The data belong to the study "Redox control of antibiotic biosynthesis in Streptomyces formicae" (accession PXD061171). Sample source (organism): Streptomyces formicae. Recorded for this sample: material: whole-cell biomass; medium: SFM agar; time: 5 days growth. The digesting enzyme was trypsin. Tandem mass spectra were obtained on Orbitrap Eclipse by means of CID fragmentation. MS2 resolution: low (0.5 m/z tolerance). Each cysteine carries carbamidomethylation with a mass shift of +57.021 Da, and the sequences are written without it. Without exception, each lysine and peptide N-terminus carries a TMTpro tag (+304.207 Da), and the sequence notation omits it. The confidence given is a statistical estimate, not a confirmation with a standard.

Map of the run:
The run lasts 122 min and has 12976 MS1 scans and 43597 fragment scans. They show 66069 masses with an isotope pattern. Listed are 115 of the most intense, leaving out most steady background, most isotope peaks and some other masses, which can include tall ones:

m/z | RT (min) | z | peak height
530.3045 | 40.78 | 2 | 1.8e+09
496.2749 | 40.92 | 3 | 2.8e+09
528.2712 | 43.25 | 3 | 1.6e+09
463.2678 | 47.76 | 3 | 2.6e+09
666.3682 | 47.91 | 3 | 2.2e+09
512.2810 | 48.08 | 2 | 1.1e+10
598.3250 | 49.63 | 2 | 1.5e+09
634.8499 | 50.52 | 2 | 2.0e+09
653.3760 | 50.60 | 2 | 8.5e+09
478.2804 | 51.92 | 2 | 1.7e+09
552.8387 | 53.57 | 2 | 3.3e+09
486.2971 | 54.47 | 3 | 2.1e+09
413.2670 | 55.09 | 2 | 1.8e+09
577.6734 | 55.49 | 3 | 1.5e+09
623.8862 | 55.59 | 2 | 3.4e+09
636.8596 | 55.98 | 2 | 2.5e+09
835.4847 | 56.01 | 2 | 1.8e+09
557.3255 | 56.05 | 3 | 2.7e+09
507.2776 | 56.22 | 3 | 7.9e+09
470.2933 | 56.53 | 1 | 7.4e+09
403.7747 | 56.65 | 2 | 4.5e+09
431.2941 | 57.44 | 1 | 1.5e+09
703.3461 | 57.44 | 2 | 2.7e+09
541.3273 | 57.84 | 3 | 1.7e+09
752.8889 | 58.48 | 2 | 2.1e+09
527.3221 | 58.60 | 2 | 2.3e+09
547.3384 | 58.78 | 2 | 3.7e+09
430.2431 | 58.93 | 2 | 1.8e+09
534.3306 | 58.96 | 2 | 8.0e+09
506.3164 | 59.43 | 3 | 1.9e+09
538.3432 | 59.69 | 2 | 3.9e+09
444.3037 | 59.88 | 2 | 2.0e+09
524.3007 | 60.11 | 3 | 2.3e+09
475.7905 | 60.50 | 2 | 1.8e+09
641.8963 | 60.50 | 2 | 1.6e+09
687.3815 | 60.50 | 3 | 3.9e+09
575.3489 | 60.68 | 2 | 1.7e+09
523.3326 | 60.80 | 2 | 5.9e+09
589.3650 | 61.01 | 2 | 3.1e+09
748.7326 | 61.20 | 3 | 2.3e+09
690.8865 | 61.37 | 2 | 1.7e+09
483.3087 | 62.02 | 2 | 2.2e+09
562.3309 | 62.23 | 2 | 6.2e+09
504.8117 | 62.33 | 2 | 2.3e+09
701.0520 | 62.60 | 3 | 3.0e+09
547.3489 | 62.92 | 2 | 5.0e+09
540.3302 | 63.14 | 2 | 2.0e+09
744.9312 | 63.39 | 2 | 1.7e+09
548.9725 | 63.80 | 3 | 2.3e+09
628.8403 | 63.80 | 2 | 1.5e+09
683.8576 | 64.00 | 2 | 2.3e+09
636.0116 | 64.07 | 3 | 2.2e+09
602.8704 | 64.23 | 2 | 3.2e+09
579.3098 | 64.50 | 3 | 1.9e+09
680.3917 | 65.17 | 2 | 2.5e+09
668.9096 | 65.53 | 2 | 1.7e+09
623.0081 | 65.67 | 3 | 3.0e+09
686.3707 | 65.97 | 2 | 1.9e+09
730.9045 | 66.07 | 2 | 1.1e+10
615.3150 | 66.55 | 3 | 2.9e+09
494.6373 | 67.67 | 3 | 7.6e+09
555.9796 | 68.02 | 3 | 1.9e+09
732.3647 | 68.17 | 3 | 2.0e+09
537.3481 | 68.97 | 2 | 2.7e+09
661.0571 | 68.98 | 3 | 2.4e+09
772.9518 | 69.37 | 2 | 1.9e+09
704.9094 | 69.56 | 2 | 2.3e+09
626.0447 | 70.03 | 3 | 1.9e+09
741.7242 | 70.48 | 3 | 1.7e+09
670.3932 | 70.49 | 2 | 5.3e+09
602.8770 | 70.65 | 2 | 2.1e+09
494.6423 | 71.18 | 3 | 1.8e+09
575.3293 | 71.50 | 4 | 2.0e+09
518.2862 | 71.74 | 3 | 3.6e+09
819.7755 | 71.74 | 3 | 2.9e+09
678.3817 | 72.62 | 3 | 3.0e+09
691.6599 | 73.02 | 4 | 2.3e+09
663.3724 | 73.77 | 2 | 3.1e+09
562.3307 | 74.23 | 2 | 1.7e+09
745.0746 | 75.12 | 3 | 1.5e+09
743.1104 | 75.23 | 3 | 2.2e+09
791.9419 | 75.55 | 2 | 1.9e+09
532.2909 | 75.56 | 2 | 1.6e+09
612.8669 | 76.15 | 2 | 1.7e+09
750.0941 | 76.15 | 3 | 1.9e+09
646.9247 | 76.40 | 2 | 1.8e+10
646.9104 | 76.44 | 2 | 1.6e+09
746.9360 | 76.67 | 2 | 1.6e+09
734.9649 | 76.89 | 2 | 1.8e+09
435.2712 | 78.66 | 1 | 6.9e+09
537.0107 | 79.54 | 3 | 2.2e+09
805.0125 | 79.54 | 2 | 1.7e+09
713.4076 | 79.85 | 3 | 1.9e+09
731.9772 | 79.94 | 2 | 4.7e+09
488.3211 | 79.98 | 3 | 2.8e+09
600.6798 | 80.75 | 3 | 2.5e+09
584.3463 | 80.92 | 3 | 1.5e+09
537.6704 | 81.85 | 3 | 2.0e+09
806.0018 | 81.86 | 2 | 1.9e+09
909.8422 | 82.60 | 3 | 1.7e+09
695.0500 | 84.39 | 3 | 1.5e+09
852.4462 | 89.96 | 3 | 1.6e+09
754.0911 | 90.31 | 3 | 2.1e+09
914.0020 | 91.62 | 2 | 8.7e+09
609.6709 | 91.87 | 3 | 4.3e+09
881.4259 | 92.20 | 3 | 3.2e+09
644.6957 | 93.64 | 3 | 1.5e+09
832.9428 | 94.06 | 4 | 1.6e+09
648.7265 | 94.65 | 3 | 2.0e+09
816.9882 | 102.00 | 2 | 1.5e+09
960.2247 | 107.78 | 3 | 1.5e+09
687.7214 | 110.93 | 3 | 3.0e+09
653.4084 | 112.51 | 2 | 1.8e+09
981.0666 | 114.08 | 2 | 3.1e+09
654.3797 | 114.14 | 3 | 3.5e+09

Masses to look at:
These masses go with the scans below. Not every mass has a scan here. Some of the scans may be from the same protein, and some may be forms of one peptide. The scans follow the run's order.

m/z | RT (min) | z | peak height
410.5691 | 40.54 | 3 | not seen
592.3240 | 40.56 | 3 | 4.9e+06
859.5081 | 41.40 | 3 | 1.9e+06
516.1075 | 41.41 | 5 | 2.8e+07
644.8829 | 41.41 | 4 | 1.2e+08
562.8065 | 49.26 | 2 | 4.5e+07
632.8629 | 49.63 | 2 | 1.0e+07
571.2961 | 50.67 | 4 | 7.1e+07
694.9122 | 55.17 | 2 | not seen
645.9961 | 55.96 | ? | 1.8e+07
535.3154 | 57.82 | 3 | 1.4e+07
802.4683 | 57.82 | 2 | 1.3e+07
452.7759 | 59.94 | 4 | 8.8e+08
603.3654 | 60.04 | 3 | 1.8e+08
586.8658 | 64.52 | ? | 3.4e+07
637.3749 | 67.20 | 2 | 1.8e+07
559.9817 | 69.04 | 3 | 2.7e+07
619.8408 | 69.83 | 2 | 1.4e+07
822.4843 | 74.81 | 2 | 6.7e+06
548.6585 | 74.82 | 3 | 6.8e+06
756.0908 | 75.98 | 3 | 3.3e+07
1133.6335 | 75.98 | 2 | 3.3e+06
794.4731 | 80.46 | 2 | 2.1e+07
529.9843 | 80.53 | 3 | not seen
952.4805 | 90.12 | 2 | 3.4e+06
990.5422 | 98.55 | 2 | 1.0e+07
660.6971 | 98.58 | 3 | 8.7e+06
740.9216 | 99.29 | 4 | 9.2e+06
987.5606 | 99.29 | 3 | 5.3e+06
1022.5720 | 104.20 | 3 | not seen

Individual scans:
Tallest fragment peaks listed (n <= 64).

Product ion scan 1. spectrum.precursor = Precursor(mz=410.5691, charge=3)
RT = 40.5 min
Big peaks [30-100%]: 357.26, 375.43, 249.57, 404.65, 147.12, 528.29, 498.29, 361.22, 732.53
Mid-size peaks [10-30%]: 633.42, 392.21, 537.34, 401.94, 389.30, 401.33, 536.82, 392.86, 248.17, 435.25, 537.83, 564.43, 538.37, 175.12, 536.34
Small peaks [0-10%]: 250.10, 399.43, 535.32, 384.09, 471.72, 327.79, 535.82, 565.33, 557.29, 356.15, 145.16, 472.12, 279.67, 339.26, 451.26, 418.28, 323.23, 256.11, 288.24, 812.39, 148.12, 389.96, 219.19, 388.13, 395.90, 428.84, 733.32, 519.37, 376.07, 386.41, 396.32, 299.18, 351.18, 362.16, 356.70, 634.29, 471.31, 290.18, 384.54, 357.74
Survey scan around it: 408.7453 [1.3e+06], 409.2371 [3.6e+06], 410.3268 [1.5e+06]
Explained peaks: y1+ +R at 175.12 | y2+ +D at 290.18 | y3+ +A at 361.22 | y4+ +H at 498.29 | y4++ at 249.57 | y5++ +V at 299.18 | y6++ +G at 327.79 | y7++ +G at 356.15 | y8+ +T at 812.39 | b1+ +I at 418.28 | b2+ +T at 519.37 | b4+ +GG at 633.42 | b5+ +V at 732.53 | b6++ +H at 435.25 | b8++ +AD at 528.29 | parent-H2O+++ at 404.65 | y3+ isotope at 362.16 | b4+ isotope at 634.29
Proposed peptide: ITGGVHADR (99%)
Protein: Butyryl-CoA dehydrogenase (KY5_2914c, A0A291Q8H4)

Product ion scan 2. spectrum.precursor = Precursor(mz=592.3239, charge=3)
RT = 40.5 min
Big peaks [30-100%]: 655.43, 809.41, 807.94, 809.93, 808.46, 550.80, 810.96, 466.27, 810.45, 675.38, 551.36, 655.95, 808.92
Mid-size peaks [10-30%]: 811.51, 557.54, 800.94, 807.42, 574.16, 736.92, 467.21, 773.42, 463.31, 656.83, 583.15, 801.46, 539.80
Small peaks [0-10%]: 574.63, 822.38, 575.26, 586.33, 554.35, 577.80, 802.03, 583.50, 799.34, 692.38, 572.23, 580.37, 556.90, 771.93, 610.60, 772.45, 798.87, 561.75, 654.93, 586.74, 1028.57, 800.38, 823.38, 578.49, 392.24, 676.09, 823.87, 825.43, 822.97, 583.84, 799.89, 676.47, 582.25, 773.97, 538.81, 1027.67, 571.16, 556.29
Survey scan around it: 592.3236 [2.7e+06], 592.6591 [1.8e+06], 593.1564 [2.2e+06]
Explained peaks: y3+ +YQR at 466.27 | y6++ +KSD at 550.80 | y9++ +APD at 692.38 | b1+ +S at 392.24 | b2+ +A at 463.31 | b4+ +PD at 675.38 | b5++ +K at 554.35 | b7++ +SD at 655.43 | b8++ +Y at 736.92 | b9++ +Q at 800.94 | y3+ isotope at 467.21
Proposed peptide: SAPDKSDYQR (99%)
Protein: Protein serine/threonine kinase (KY5_4700, A0A291QDS2)

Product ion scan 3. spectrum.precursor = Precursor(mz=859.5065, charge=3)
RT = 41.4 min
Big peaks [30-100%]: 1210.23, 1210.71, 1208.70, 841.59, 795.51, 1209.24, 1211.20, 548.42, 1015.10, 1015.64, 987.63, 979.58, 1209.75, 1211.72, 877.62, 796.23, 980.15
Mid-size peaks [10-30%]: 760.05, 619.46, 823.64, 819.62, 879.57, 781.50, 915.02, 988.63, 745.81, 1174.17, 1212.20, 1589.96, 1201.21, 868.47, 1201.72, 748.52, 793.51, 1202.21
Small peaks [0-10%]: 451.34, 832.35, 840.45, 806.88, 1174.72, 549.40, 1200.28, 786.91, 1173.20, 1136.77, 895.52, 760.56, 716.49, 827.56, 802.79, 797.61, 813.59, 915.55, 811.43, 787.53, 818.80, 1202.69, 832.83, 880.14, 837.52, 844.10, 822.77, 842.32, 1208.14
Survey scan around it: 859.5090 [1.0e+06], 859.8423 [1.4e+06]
Explained peaks: y1+ +K at 451.34 | y2+ +P at 548.42 | y3+ +A at 619.46 | y4+ +E at 748.52 | y5+ +A at 819.62 | y7+ +PA at 987.63 | b7++ at 716.49 | b8++ +S at 760.05 | b9+ +A at 1589.96 | b9++ at 795.51 | b10++ +P at 844.10 | b11++ +A at 879.57 | b12++ +A at 915.02 | b13++ +E at 979.58 | b14++ +A at 1015.10 | y2+ isotope at 549.40 | y7+ isotope at 988.63
Proposed peptide: GRKPQQQSAPAAEAPK (99%)
Protein: Small ribosomal subunit protein uS3 (rpsC, A0A291QDP0)

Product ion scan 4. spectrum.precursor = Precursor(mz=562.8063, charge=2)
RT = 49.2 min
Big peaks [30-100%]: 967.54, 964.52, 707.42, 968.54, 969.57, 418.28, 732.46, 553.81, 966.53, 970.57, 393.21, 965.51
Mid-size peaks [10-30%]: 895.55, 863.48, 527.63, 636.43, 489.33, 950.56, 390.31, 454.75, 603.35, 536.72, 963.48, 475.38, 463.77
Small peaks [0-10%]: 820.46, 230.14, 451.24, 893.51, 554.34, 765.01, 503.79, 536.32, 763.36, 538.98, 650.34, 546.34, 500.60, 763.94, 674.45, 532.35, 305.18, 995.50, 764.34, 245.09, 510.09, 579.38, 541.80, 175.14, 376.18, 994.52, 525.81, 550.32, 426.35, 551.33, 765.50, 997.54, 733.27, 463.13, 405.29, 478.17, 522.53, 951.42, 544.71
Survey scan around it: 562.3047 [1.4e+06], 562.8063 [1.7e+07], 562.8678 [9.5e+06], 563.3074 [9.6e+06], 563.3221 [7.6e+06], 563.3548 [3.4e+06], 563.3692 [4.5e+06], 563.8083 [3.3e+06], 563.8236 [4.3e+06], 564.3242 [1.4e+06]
Explained peaks: y1+ +R at 175.14 | y3+ +MS at 393.21 | y6+ +GAE at 650.34 | y7+ +G at 707.42 | b1+ +L at 418.28 | b2+ +G at 475.38 | b3+ +G at 532.35 | b4+ +A at 603.35 | b5+ +E at 732.46 | b6+ +M at 863.48 | b7+ +S at 950.56 | y2-NH3+ at 245.09 | y3-NH3+ at 376.18 | a1+ at 390.31 | parent-H2O++ at 553.81 | b5+ isotope at 733.27 | b7+ isotope at 951.42
Proposed peptide: LGGAEMSR (99%)
Protein: Small ribosomal subunit protein uS3 (rpsC, A0A291QDP0)

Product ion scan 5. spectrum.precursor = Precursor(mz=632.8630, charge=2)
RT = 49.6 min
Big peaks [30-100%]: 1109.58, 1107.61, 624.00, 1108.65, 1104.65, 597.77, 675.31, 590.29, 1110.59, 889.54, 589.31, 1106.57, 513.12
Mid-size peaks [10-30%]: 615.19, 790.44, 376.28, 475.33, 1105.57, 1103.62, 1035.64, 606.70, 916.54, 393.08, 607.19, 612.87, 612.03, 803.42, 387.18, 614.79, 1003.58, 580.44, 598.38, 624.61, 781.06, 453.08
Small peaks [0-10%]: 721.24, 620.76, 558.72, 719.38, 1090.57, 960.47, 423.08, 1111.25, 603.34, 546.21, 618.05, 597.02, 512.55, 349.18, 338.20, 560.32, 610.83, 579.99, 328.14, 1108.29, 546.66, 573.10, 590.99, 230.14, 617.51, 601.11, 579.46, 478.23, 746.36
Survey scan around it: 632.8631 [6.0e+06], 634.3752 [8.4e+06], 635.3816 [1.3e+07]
Explained peaks: y3+ +SSR at 349.18 | y5+ +QL at 590.29 | y6+ +E at 719.38 | y7+ +A at 790.44 | y8+ +V at 889.54 | b1+ +A at 376.28 | b2+ +V at 475.33 | b4+ +AE at 675.31 | b5+ +Q at 803.42 | b6+ +L at 916.54 | b7+ +S at 1003.58 | b8+ +S at 1090.57 | parent-H2O++ at 624.00
Proposed peptide: AVAEQLSSR (99%)
Protein: Small ribosomal subunit protein uS3 (rpsC, A0A291QDP0)

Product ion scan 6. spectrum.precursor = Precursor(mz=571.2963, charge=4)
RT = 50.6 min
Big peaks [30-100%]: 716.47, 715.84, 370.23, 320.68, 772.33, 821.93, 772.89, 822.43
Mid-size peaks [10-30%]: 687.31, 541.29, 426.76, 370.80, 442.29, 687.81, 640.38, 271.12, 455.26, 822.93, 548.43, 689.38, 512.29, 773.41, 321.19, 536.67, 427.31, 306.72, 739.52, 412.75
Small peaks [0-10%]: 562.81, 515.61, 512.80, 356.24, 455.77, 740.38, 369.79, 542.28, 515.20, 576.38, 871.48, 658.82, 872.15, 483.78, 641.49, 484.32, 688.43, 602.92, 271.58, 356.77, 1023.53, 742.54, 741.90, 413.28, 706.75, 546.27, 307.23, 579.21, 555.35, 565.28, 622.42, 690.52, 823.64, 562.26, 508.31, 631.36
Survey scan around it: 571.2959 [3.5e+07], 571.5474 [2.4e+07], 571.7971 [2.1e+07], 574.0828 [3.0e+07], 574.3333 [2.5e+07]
Explained peaks: y4+ at 484.32 | y5+ +G at 541.29 | y13++ at 658.82 | y14++ +G at 687.31 | y15++ +G at 715.84 | y16++ +I at 772.33 | y16+++ at 515.61 | y17+++ +V at 548.43 | b1+ +H at 442.29 | b4+ +VVV at 739.52 | b4++ at 370.23 | b5++ +I at 426.76 | b6++ +G at 455.26 | b7++ +G at 483.78 | b8+ +G at 1023.53 | b8++ at 512.29 | b13++ at 741.90 | y5++ or b2++ at 271.12 | b3++ or y6++ at 320.68 | y6+ or b3+ at 640.38 | y17++ or b14++ at 821.93 | y5+ isotope at 542.28
Proposed peptide: HVVVIGGGDTGADCVGTAHR (98%)
Protein: Glutamate synthase [NADPH] small chain (KY5_2000c, A0A291Q648)

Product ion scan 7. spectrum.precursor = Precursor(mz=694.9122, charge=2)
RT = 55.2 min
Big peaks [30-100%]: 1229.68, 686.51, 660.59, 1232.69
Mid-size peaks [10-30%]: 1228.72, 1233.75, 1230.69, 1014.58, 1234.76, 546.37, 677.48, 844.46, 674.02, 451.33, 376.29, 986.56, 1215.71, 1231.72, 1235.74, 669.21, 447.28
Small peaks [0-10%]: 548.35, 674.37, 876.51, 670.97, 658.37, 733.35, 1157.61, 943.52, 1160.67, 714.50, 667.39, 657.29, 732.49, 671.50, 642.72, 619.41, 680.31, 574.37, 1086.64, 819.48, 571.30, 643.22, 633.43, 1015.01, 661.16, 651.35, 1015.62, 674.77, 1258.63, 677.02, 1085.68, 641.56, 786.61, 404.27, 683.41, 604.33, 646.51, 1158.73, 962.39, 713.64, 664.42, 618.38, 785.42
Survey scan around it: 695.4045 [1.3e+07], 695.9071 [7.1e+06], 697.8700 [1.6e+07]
Explained peaks: no ion series assigned
Proposed peptide: no peptide assigned

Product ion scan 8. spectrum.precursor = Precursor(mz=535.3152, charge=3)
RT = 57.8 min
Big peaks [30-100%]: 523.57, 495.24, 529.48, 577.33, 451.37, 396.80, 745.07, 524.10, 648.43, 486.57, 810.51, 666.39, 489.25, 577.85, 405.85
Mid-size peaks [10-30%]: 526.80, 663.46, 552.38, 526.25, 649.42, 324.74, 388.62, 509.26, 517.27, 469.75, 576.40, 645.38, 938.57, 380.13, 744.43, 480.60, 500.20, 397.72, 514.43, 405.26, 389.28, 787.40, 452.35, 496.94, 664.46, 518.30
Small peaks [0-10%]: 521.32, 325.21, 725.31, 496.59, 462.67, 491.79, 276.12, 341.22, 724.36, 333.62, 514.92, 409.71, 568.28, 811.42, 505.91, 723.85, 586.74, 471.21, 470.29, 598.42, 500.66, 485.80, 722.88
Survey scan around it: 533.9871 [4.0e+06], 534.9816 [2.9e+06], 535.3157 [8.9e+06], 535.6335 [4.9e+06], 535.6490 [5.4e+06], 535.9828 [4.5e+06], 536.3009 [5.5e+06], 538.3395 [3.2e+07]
Explained peaks: y1+ +K at 451.37 | y2+ +T at 552.38 | y3+ +N at 666.39 | y5++ +FQ at 471.21 | y6++ +S at 514.92 | b3+ +TVA at 576.40 | b4+ +S at 663.46 | b5+ +F at 810.51 | b5++ at 405.85 | b6+ +Q at 938.57 | b6++ at 469.75 | b7++ +N at 526.80 | b8++ +T at 577.33 | y6-H2O++ at 505.91 | b4-H2O+ at 645.38 | b5-H2O++ at 396.80 | b8-H2O++ at 568.28 | parent-H2O+++ at 529.48 | y1+ isotope at 452.35 | b4+ isotope at 664.46 | b5+ isotope at 811.42
Proposed peptide: TVASFQNTK (99%)
Protein: Butyryl-CoA dehydrogenase (KY5_2914c, A0A291Q8H4)

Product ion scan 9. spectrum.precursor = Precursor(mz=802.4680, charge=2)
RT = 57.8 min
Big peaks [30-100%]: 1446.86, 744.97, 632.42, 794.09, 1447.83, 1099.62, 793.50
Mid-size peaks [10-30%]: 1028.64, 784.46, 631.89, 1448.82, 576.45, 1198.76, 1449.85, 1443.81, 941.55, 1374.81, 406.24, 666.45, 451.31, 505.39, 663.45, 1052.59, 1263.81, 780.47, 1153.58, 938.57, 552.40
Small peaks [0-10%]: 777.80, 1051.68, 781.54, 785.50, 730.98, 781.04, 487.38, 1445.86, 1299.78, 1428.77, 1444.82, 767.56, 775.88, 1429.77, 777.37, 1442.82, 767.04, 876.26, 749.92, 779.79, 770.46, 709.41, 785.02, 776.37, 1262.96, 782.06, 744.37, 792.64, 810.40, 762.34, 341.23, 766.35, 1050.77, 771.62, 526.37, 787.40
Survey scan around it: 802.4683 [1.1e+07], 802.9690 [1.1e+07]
Same neutral mass as scan 8, at another charge and at about the same time. The peaks in common include that scan's b3+, b4+, b5+, b6+, y1+, y2+ and y3+.
Explained peaks: y1+ +K at 451.31 | y2+ +T at 552.40 | y3+ +N at 666.45 | y5+ +FQ at 941.55 | y6+ +S at 1028.64 | y7+ +A at 1099.62 | y8+ +V at 1198.76 | b1+ +T at 406.24 | b2+ +V at 505.39 | b3+ +A at 576.45 | b4+ +S at 663.45 | b5+ +F at 810.40 | b6+ +Q at 938.57 | b7+ +N at 1052.59 | b8+ +T at 1153.58 | y4-NH3+ at 777.37 | b2-H2O+ at 487.38 | parent-H2O++ at 793.50
Proposed peptide: TVASFQNTK (99%)
Protein: Butyryl-CoA dehydrogenase (KY5_2914c, A0A291Q8H4)

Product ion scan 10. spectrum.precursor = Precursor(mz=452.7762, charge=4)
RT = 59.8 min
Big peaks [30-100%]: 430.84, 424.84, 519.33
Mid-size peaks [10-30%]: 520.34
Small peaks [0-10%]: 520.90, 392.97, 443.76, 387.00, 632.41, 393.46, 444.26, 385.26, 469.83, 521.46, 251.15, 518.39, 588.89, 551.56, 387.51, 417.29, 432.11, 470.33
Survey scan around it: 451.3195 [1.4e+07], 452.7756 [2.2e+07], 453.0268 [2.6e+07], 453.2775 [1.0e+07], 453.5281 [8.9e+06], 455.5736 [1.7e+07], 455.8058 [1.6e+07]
Explained peaks: y4+ at 444.26 | y9++ at 469.83 | y12+++ +IHT at 430.84 | b2+ +VD at 519.33 | b3+ +I at 632.41 | b4++ +H at 385.26
Proposed peptide: VDIHTARPGIVIGR (90%)
Protein: Small ribosomal subunit protein uS3 (rpsC, A0A291QDP0)

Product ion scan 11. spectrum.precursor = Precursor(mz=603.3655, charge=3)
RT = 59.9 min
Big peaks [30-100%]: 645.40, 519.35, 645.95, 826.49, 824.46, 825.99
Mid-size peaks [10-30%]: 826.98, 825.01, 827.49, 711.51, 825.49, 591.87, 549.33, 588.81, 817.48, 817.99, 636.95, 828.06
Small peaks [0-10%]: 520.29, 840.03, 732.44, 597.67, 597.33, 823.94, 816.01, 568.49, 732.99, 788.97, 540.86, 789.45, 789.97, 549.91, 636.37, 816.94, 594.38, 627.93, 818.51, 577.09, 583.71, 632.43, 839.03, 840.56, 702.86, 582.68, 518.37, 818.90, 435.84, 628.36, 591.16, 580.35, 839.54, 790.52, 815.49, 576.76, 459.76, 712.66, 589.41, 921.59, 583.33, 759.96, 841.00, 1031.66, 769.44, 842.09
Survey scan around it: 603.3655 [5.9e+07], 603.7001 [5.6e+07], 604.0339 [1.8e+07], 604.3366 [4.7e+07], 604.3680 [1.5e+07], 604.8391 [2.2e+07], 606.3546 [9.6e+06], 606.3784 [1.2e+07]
Explained peaks: y7+ at 711.51 | y12++ at 645.40 | y13++ +D at 702.86 | b2+ +VD at 519.35 | b3+ +I at 632.43 | b7++ at 549.33 | b11++ at 732.44 | b12++ +I at 788.97 | b13++ +G at 817.48 | y11++ or b8-H2O++ at 588.81 | y7+ isotope at 712.66
Proposed peptide: VDIHTARPGIVIGR (99%)
Protein: Small ribosomal subunit protein uS3 (rpsC, A0A291QDP0)

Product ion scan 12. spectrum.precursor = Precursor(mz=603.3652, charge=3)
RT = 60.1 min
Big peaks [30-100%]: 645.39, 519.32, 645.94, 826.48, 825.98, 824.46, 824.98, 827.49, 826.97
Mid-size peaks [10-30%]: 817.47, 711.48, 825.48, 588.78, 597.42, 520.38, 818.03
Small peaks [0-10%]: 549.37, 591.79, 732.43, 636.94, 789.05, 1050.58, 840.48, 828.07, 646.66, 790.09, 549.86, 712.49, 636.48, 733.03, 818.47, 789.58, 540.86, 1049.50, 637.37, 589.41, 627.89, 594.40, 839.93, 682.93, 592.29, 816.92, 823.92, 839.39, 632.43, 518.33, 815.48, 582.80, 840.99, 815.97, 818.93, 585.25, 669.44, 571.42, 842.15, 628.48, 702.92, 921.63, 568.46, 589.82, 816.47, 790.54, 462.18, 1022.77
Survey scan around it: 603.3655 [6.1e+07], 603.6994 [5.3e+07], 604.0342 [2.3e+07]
The same precursor as scan 11 and at about the same time. Shared peaks include that scan's b2+, b3+, b7++, b13++, y7+ and y12++.
Explained peaks: y7+ at 711.48 | y12++ at 645.39 | b2+ +VD at 519.32 | b3+ +I at 632.43 | b7++ at 549.37 | b13++ at 817.47 | y11++ or b8-H2O++ at 588.78 | y7+ isotope at 712.49
Proposed peptide: VDIHTARPGIVIGR (99%)
Protein: Small ribosomal subunit protein uS3 (rpsC, A0A291QDP0)

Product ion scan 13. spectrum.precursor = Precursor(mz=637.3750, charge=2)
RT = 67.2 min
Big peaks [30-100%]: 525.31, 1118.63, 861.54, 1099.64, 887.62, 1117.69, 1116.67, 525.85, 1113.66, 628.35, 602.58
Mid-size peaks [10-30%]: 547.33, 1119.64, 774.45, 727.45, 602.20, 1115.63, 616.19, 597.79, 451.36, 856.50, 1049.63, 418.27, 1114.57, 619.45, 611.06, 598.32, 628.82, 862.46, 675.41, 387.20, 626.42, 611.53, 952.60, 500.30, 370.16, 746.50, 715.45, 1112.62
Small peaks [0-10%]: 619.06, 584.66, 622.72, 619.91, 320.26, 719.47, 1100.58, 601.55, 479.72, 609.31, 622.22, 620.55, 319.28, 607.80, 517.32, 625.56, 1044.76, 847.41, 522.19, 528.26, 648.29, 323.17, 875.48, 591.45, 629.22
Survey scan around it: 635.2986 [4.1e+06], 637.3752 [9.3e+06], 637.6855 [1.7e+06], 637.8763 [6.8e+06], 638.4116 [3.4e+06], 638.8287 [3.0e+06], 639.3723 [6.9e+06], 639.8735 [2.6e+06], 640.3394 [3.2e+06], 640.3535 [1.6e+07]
Explained peaks: y3+ +PDR at 387.20 | y4+ +L at 500.30 | y6+ +QV at 727.45 | y7+ +E at 856.50 | b1+ +L at 418.27 | b2+ +E at 547.33 | b3+ +Q at 675.41 | b4+ +V at 774.45 | b5+ +L at 887.62 | b7+ +PD at 1099.64 | y3-NH3+ at 370.16 | a4+ at 746.50 | parent-H2O++ at 628.35 | b7+ isotope at 1100.58
Proposed peptide: LEQVLPDR (98%)
Protein: Transcriptional regulator, DeoR family (KY5_1643c, A0A291Q4J8)

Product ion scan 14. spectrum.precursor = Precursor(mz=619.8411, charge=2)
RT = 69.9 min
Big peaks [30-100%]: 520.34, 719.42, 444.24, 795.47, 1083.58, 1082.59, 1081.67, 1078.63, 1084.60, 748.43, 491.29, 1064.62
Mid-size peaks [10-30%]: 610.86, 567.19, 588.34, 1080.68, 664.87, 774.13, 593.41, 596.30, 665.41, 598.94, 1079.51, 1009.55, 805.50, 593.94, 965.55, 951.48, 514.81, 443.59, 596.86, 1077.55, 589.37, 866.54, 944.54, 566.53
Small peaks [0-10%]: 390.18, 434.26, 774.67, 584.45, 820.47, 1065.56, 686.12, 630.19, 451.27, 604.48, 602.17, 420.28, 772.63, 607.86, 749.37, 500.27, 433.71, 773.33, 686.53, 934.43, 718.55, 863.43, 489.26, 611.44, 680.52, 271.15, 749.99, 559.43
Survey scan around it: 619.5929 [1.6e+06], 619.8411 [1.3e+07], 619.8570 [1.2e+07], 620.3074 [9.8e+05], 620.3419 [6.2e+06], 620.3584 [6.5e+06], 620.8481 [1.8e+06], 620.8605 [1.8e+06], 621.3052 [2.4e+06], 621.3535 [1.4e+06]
Explained peaks: y4+ at 520.34 | y6+ +LD at 748.43 | y7+ +D at 863.43 | b2+ +AD at 491.29 | b3+ +L at 604.48 | b4+ +D at 719.42 | b5+ +T at 820.47 | b6+ +M at 951.48 | b7+ +L at 1064.62 | y2-NH3+ at 271.15 | b6-NH3+ at 934.43 | parent-H2O++ at 610.86 | y6+ isotope at 749.37 | b7+ isotope at 1065.56
Proposed peptide: ADLDTMLR (99%)
Protein: DNA alkylation repair enzyme (KY5_7688, A0A291QMG9)

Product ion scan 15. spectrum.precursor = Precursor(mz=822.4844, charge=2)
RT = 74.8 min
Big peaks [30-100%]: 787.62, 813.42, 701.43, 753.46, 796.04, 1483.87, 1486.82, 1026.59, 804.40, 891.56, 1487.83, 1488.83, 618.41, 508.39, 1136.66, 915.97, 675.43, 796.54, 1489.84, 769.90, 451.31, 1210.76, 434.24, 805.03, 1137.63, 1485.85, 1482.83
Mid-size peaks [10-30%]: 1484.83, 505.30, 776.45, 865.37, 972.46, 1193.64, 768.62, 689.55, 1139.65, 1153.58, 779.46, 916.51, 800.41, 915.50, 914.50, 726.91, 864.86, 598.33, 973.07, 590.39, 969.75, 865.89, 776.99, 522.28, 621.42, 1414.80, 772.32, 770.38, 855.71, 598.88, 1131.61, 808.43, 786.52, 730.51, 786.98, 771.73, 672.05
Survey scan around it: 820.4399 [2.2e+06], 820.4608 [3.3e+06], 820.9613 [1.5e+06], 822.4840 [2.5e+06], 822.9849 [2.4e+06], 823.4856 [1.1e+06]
Explained peaks: y1+ +K at 451.31 | y2+ +G at 508.39 | y3+ +L at 621.42 | y4+ +F at 768.62 | y8+ at 1026.59 | y9+ +L at 1139.65 | y10+ +A at 1210.76 | b1+ +E at 434.24 | b2+ +A at 505.30 | b3+ +L at 618.41 | b4+ +G at 675.43 | b9+ at 1136.66 | b10+ +G at 1193.64 | a3+ at 590.39 | parent-H2O++ at 813.42 | b9+ isotope at 1137.63
Proposed peptide: EALGGGSFLGK (99%)
Protein: UDP-glucose 6-dehydrogenase (KY5_3218c, A0A291Q9N8)

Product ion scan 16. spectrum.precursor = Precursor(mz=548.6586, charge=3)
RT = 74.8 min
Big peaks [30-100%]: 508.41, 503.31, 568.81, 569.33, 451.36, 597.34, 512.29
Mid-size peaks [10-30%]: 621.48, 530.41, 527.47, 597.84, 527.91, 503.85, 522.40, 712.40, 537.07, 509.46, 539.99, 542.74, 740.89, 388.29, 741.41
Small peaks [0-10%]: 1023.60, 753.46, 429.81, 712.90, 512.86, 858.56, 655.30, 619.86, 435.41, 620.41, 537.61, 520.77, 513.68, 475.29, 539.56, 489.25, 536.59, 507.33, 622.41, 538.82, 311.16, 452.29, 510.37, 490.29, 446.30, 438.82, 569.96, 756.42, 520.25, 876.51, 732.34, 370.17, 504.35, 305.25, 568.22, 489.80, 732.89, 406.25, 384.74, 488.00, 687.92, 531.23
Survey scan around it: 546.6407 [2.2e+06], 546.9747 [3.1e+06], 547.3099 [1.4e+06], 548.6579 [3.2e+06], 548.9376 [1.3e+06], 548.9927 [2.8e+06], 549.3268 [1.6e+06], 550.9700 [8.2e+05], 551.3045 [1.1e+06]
Same neutral mass as scan 15, in a different charge state and at about the same time. The peaks in common include that scan's y1+, y2+ and y3+.
Explained peaks: y1+ +K at 451.36 | y2+ +G at 508.41 | y3+ +L at 621.48 | b5+ at 732.34 | b7+ +GS at 876.51 | b7++ at 438.82 | b8+ +F at 1023.60 | b8++ at 512.29 | b9++ +L at 568.81 | b10++ +G at 597.34 | b7-H2O++ at 429.81 | b8-H2O++ at 503.31 | a1+ at 406.25 | parent-H2O+++ at 542.74 | y1+ isotope at 452.29 | y2+ isotope at 509.46 | y3+ isotope at 622.41
Proposed peptide: EALGGGSFLGK (99%)
Protein: UDP-glucose 6-dehydrogenase (KY5_3218c, A0A291Q9N8)

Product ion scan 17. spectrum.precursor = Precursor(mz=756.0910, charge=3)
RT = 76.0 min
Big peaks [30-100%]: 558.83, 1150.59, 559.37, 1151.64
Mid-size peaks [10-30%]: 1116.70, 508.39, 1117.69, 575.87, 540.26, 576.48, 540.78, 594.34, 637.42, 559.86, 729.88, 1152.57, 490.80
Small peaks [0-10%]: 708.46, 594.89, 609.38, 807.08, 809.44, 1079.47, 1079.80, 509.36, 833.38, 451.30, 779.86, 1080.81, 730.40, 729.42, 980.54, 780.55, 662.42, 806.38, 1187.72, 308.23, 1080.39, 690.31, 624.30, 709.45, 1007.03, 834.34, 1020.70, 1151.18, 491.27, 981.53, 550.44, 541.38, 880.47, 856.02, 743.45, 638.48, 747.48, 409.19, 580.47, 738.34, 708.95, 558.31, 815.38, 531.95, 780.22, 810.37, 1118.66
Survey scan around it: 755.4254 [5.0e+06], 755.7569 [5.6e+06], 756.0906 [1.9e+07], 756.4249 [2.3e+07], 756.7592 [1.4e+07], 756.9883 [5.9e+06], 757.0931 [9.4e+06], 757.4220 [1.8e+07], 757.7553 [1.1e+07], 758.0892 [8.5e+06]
Explained peaks: y1+ +K at 451.30 | y2+ +G at 508.39 | y3+ +E at 637.42 | y4+ +A at 708.46 | y5+ +T at 809.44 | y8+ +PPI at 1116.70 | y8++ at 558.83 | y9+ +A at 1187.72 | y9++ at 594.34 | b5+ at 833.38 | b6+ +F at 980.54 | b6++ at 490.80 | b8+ +VA at 1150.59 | b8++ at 575.87 | b11++ +PPI at 729.88 | y2+ isotope at 509.36 | y3+ isotope at 638.48 | y5+ isotope at 810.37 | b5+ isotope at 834.34 | b6+ isotope at 981.53 | y8+ isotope at 1117.69
Proposed peptide: VQEGDFVAPPITAEGK (99%)
Protein: Glutamate synthase [NADPH] small chain (KY5_2000c, A0A291Q648)

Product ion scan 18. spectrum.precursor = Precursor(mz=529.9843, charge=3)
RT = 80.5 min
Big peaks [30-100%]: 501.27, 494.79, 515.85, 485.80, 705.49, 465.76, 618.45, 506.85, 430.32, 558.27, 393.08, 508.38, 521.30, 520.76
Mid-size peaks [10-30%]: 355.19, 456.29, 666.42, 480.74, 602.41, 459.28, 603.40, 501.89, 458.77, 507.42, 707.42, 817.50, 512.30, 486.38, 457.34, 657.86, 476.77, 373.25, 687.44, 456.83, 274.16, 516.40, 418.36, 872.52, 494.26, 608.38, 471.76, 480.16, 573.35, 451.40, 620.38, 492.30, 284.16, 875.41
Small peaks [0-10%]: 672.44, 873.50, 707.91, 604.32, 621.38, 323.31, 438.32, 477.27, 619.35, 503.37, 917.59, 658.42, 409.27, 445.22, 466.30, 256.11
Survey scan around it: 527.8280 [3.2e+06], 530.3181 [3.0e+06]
Explained peaks: y2+ +VR at 274.16 | y3+ +V at 373.25 | y4+ +G at 430.32 | y5+ +Q at 558.27 | y9++ at 485.80 | b1+ +L at 418.36 | b3+ +IS at 618.45 | b6+ +PDS at 917.59 | b6++ at 459.28 | b7++ +L at 515.85 | b9++ +QG at 608.38 | b10++ +V at 657.86 | b11++ +V at 707.42 | y2-H2O+ at 256.11 | b7-H2O++ at 506.85 | a2+ at 503.37 | b3+ isotope at 619.35
Proposed peptide: LISPDSLQGVVR (99%)
Protein: DUF2470 domain-containing protein (KY5_7792, A0A291QLU8)

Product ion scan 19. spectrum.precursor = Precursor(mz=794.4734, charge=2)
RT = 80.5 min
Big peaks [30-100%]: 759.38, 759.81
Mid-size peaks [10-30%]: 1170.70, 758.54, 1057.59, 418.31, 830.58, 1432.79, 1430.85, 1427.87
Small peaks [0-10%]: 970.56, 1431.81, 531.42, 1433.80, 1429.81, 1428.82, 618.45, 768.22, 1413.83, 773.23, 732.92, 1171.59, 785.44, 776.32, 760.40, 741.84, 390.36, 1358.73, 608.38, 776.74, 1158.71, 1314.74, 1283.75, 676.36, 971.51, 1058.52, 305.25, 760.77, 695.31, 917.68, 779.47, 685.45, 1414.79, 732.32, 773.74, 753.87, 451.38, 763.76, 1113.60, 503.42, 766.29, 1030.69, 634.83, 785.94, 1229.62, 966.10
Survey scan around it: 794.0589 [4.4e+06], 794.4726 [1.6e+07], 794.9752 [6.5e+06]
Explained peaks: y7+ at 758.54 | y9+ +PD at 970.56 | y10+ +S at 1057.59 | y11+ +I at 1170.70 | b1+ +L at 418.31 | b2+ +I at 531.42 | b3+ +S at 618.45 | b5+ +PD at 830.58 | b7+ +SL at 1030.69 | b8+ +Q at 1158.71 | b10+ +GV at 1314.74 | b11+ +V at 1413.83 | a1+ at 390.36 | parent-H2O++ at 785.44 | y9+ isotope at 971.51 | y10+ isotope at 1058.52 | y11+ isotope at 1171.59 | b11+ isotope at 1414.79
Proposed peptide: LISPDSLQGVVR (99%)
Protein: DUF2470 domain-containing protein (KY5_7792, A0A291QLU8)

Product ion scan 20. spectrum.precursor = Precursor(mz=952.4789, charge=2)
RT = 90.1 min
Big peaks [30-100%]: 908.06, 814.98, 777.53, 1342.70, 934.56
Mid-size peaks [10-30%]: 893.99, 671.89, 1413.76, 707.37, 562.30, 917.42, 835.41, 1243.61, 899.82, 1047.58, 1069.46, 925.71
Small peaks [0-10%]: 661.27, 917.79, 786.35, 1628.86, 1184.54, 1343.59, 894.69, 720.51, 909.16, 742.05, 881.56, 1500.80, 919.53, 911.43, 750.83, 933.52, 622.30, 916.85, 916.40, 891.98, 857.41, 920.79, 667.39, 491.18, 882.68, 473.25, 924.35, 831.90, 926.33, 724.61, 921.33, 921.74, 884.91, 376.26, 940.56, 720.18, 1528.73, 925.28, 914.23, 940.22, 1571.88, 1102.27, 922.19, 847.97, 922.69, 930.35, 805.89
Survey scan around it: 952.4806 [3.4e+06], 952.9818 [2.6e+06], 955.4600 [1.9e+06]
Explained peaks: y5+ at 491.18 | y7+ +VA at 661.27 | y9+ +PV at 857.41 | y11+ +PD at 1069.46 | y12+ +D at 1184.54 | y15+ +WSA at 1528.73 | b1+ +A at 376.26 | b4+ +WSA at 720.51 | b5+ +D at 835.41 | b7+ +PD at 1047.58 | b9+ +PV at 1243.61 | b11+ +VA at 1413.76 | b12+ +S at 1500.80 | b13+ +A at 1571.88 | b14+ +G at 1628.86 | y5-H2O+ at 473.25 | y6+ or b2+ at 562.30 | y14+ or b10+ at 1342.70
Proposed peptide: AWSADPDPVVASAGWA (99%)
Protein: DNA alkylation repair enzyme (KY5_7688, A0A291QMG9)

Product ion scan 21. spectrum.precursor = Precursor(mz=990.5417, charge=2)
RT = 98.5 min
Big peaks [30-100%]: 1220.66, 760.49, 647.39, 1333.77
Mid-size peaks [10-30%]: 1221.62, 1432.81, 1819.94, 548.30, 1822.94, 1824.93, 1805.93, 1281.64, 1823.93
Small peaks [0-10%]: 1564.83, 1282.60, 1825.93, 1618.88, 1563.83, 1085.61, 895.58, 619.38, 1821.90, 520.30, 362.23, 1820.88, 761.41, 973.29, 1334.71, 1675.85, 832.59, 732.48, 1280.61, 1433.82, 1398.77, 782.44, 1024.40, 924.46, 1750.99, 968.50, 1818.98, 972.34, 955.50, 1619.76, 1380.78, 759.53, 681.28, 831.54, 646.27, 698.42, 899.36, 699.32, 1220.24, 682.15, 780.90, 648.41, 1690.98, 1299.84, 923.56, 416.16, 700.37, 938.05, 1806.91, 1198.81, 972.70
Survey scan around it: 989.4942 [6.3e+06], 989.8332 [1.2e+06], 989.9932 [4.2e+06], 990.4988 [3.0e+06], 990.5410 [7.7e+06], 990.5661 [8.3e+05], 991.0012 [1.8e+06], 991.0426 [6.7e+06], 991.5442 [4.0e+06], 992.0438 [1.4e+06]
Explained peaks: y5+ at 681.28 | y6+ +T at 782.44 | y7+ +I at 895.58 | y8+ +E at 1024.40 | y10+ +PV at 1220.66 | y11+ +I at 1333.77 | y12+ +V at 1432.81 | y13+ +W at 1618.88 | b1+ +G at 362.23 | b2+ +W at 548.30 | b3+ +V at 647.39 | b4+ +I at 760.49 | b7+ +PVE at 1085.61 | b8+ +I at 1198.81 | b9+ +T at 1299.84 | b10+ +V at 1398.77 | b12+ +YE at 1690.98 | b13+ +D at 1805.93 | b9-H2O+ at 1281.64 | b10-H2O+ at 1380.78 | a2+ at 520.30 | a3+ at 619.38 | a4+ at 732.48 | b3+ isotope at 648.41 | b4+ isotope at 761.41 | y10+ isotope at 1221.62 | b9-H2O+ isotope at 1282.60 | y11+ isotope at 1334.71 | y12+ isotope at 1433.82 | y13+ isotope at 1619.76 | b13+ isotope at 1806.91
Proposed peptide: GWVIPVEITVYEDR (99%)
Protein: Large ribosomal subunit protein uL11 (rplK, A0A291QE01)

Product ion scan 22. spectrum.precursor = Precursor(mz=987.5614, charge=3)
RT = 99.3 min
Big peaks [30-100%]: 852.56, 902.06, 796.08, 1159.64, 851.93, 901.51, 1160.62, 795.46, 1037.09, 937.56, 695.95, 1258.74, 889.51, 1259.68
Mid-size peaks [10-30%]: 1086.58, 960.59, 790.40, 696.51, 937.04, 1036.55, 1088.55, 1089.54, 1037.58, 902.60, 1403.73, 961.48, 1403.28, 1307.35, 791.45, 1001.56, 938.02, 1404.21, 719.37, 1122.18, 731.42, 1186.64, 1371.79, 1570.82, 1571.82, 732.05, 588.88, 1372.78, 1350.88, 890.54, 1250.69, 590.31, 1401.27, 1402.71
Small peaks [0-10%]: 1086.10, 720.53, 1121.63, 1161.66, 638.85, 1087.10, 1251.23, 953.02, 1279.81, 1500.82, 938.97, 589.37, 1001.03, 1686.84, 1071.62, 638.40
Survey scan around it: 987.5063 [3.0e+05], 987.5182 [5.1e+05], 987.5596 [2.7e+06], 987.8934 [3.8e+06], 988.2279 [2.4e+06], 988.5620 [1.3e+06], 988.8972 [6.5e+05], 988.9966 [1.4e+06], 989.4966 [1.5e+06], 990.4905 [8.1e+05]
Compared with scan 5, this peptide measures about 1695.95 Da heavier. The peaks in common include that scan's y5+, y6+, y7+ and y8+.
Explained peaks: y5+ at 590.31 | y6+ +E at 719.37 | y7+ +A at 790.40 | y8+ +V at 889.51 | y9+ +A at 960.59 | y10+ +Q at 1088.55 | y11+ +A at 1159.64 | y12+ +V at 1258.74 | y13+ +L at 1371.79 | y15+ +AQ at 1570.82 | b5++ at 588.88 | b6++ +V at 638.40 | b7++ +D at 695.95 | b8++ +A at 731.42 | b9++ +Q at 795.46 | b10++ +L at 851.93 | b11++ +V at 901.51 | b12++ +A at 937.04 | b13++ +Q at 1001.56 | b14++ +A at 1037.09 | b15++ +V at 1086.58 | b16++ +A at 1121.63 | b17++ +E at 1186.64 | b18++ +Q at 1250.69 | y10-NH3+ at 1071.62 | y7+ isotope at 791.45 | y8+ isotope at 890.54 | y9+ isotope at 961.48 | y11+ isotope at 1160.62 | y12+ isotope at 1259.68 | y13+ isotope at 1372.78 | y15+ isotope at 1571.82
Proposed peptide: VKNPEVDAQLVAQAVAEQLSSR (99%)
Protein: Small ribosomal subunit protein uS3 (rpsC, A0A291QDP0)

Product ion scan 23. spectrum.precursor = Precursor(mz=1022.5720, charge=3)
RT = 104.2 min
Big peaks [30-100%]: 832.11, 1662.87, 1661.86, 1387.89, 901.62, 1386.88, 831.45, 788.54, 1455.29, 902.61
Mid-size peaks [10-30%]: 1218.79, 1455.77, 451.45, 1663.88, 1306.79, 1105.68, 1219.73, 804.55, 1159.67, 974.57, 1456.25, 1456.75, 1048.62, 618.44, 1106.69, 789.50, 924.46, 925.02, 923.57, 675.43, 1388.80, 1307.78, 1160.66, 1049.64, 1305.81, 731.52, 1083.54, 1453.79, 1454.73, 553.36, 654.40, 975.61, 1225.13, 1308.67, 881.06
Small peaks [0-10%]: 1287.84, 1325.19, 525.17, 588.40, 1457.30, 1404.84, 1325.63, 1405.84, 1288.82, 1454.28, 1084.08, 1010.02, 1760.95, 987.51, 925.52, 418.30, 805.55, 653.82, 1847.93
Explained peaks: y1+ +K at 451.45 | y2+ +H at 588.40 | y3+ +S at 675.43 | y4+ +E at 804.55 | y6+ +GI at 974.57 | y9+ +GGA at 1159.67 | y10+ +F at 1306.79 | y10++ at 653.82 | y13+ +PEE at 1661.86 | y13++ at 831.45 | y14+ +V at 1760.95 | y15+ +S at 1847.93 | y15++ at 924.46 | y17++ +GI at 1010.02 | y18++ +F at 1083.54 | y21++ +LGL at 1225.13 | y23++ +AE at 1325.19 | b1+ +L at 418.30 | b3+ +AE at 618.44 | b4+ +L at 731.52 | b5+ +G at 788.54 | b6+ +L at 901.62 | b7+ +F at 1048.62 | b8+ +G at 1105.68 | b8++ at 553.36 | b9+ +I at 1218.79 | b10+ +S at 1305.81 | b11+ +V at 1404.84 | b10-H2O+ at 1287.84 | b11-H2O+ at 1386.88 | b5+ isotope at 789.50 | y4+ isotope at 805.55 | b6+ isotope at 902.61 | y6+ isotope at 975.61 | b7+ isotope at 1049.64 | b8+ isotope at 1106.69 | y9+ isotope at 1160.66 | b9+ isotope at 1219.73 | b10-H2O+ isotope at 1288.82 | y10+ isotope at 1307.78 | b11+ isotope at 1405.84 | y13+ isotope at 1662.87
Proposed peptide: LAELGLFGISVPEEFGGAGIESHK (90%)
Protein: Butyryl-CoA dehydrogenase (KY5_2914c, A0A291Q8H4)

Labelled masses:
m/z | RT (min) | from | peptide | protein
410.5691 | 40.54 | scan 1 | ITGGVHADR | Butyryl-CoA dehydrogenase (A0A291Q8H4)
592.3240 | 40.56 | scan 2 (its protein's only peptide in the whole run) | SAPDKSDYQR | Protein serine/threonine kinase (A0A291QDS2) (rests on one peptide)
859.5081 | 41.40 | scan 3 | GRKPQQQSAPAAEAPK | rpsC
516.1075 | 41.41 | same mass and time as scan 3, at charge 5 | GRKPQQQSAPAAEAPK | rpsC
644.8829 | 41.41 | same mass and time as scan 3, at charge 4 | GRKPQQQSAPAAEAPK | rpsC
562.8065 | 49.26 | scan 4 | LGGAEMSR | rpsC
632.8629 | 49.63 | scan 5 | AVAEQLSSR | rpsC
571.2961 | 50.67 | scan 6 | HVVVIGGGDTGADCVGTAHR | Glutamate synthase [NADPH] small chain (A0A291Q648)
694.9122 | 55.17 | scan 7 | unknown | -
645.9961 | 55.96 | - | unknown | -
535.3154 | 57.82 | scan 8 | TVASFQNTK | Butyryl-CoA dehydrogenase (A0A291Q8H4)
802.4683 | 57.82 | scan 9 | TVASFQNTK | Butyryl-CoA dehydrogenase (A0A291Q8H4)
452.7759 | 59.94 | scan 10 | VDIHTARPGIVIGR | rpsC
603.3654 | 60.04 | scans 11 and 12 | VDIHTARPGIVIGR | rpsC
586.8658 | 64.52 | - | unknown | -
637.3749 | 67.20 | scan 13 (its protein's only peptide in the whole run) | LEQVLPDR | Transcriptional regulator, DeoR family (A0A291Q4J8) (rests on one peptide)
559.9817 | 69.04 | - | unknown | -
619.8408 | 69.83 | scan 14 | ADLDTMLR | DNA alkylation repair enzyme (A0A291QMG9)
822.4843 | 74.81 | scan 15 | EALGGGSFLGK | UDP-glucose 6-dehydrogenase (A0A291Q9N8)
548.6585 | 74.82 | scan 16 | EALGGGSFLGK | UDP-glucose 6-dehydrogenase (A0A291Q9N8)
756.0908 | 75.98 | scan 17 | VQEGDFVAPPITAEGK | Glutamate synthase [NADPH] small chain (A0A291Q648)
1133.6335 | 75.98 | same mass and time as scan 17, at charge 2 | VQEGDFVAPPITAEGK | Glutamate synthase [NADPH] small chain (A0A291Q648)
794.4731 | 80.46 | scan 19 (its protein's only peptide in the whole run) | LISPDSLQGVVR | DUF2470 domain-containing protein (A0A291QLU8) (rests on one peptide)
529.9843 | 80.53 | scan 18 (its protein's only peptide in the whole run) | LISPDSLQGVVR | DUF2470 domain-containing protein (A0A291QLU8) (rests on one peptide)
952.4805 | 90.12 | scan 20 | AWSADPDPVVASAGWA | DNA alkylation repair enzyme (A0A291QMG9)
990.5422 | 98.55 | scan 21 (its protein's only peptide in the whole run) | GWVIPVEITVYEDR | rplK (rests on one peptide)
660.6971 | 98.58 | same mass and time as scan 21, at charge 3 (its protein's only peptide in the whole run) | GWVIPVEITVYEDR | rplK (rests on one peptide)
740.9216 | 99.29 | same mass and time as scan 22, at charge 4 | VKNPEVDAQLVAQAVAEQLSSR | rpsC
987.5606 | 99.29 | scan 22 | VKNPEVDAQLVAQAVAEQLSSR | rpsC
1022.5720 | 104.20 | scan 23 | LAELGLFGISVPEEFGGAGIESHK | Butyryl-CoA dehydrogenase (A0A291Q8H4)

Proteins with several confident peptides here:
- Scans 1, 8, 9 and 23: 3 peptides of Butyryl-CoA dehydrogenase (KY5_2914c, A0A291Q8H4). These scans cover residues 46-69, 160-168 and 280-288 of its 385 residues.
- Scans 3, 4, 5, 10, 11, 12 and 22: 5 peptides of Small ribosomal subunit protein uS3 (rpsC, A0A291QDP0). These scans cover residues 65-78, 105-126, 156-163 and 247-262 of its 280 residues.
- Scans 6 and 17: 2 peptides of Glutamate synthase [NADPH] small chain (KY5_2000c, A0A291Q648). These scans cover residues 268-303 of its 486 residues.
- Scans 14 and 20: 2 peptides of DNA alkylation repair enzyme (KY5_7688, A0A291QMG9). These scans cover residues 80-87 and 115-130 of its 223 residues.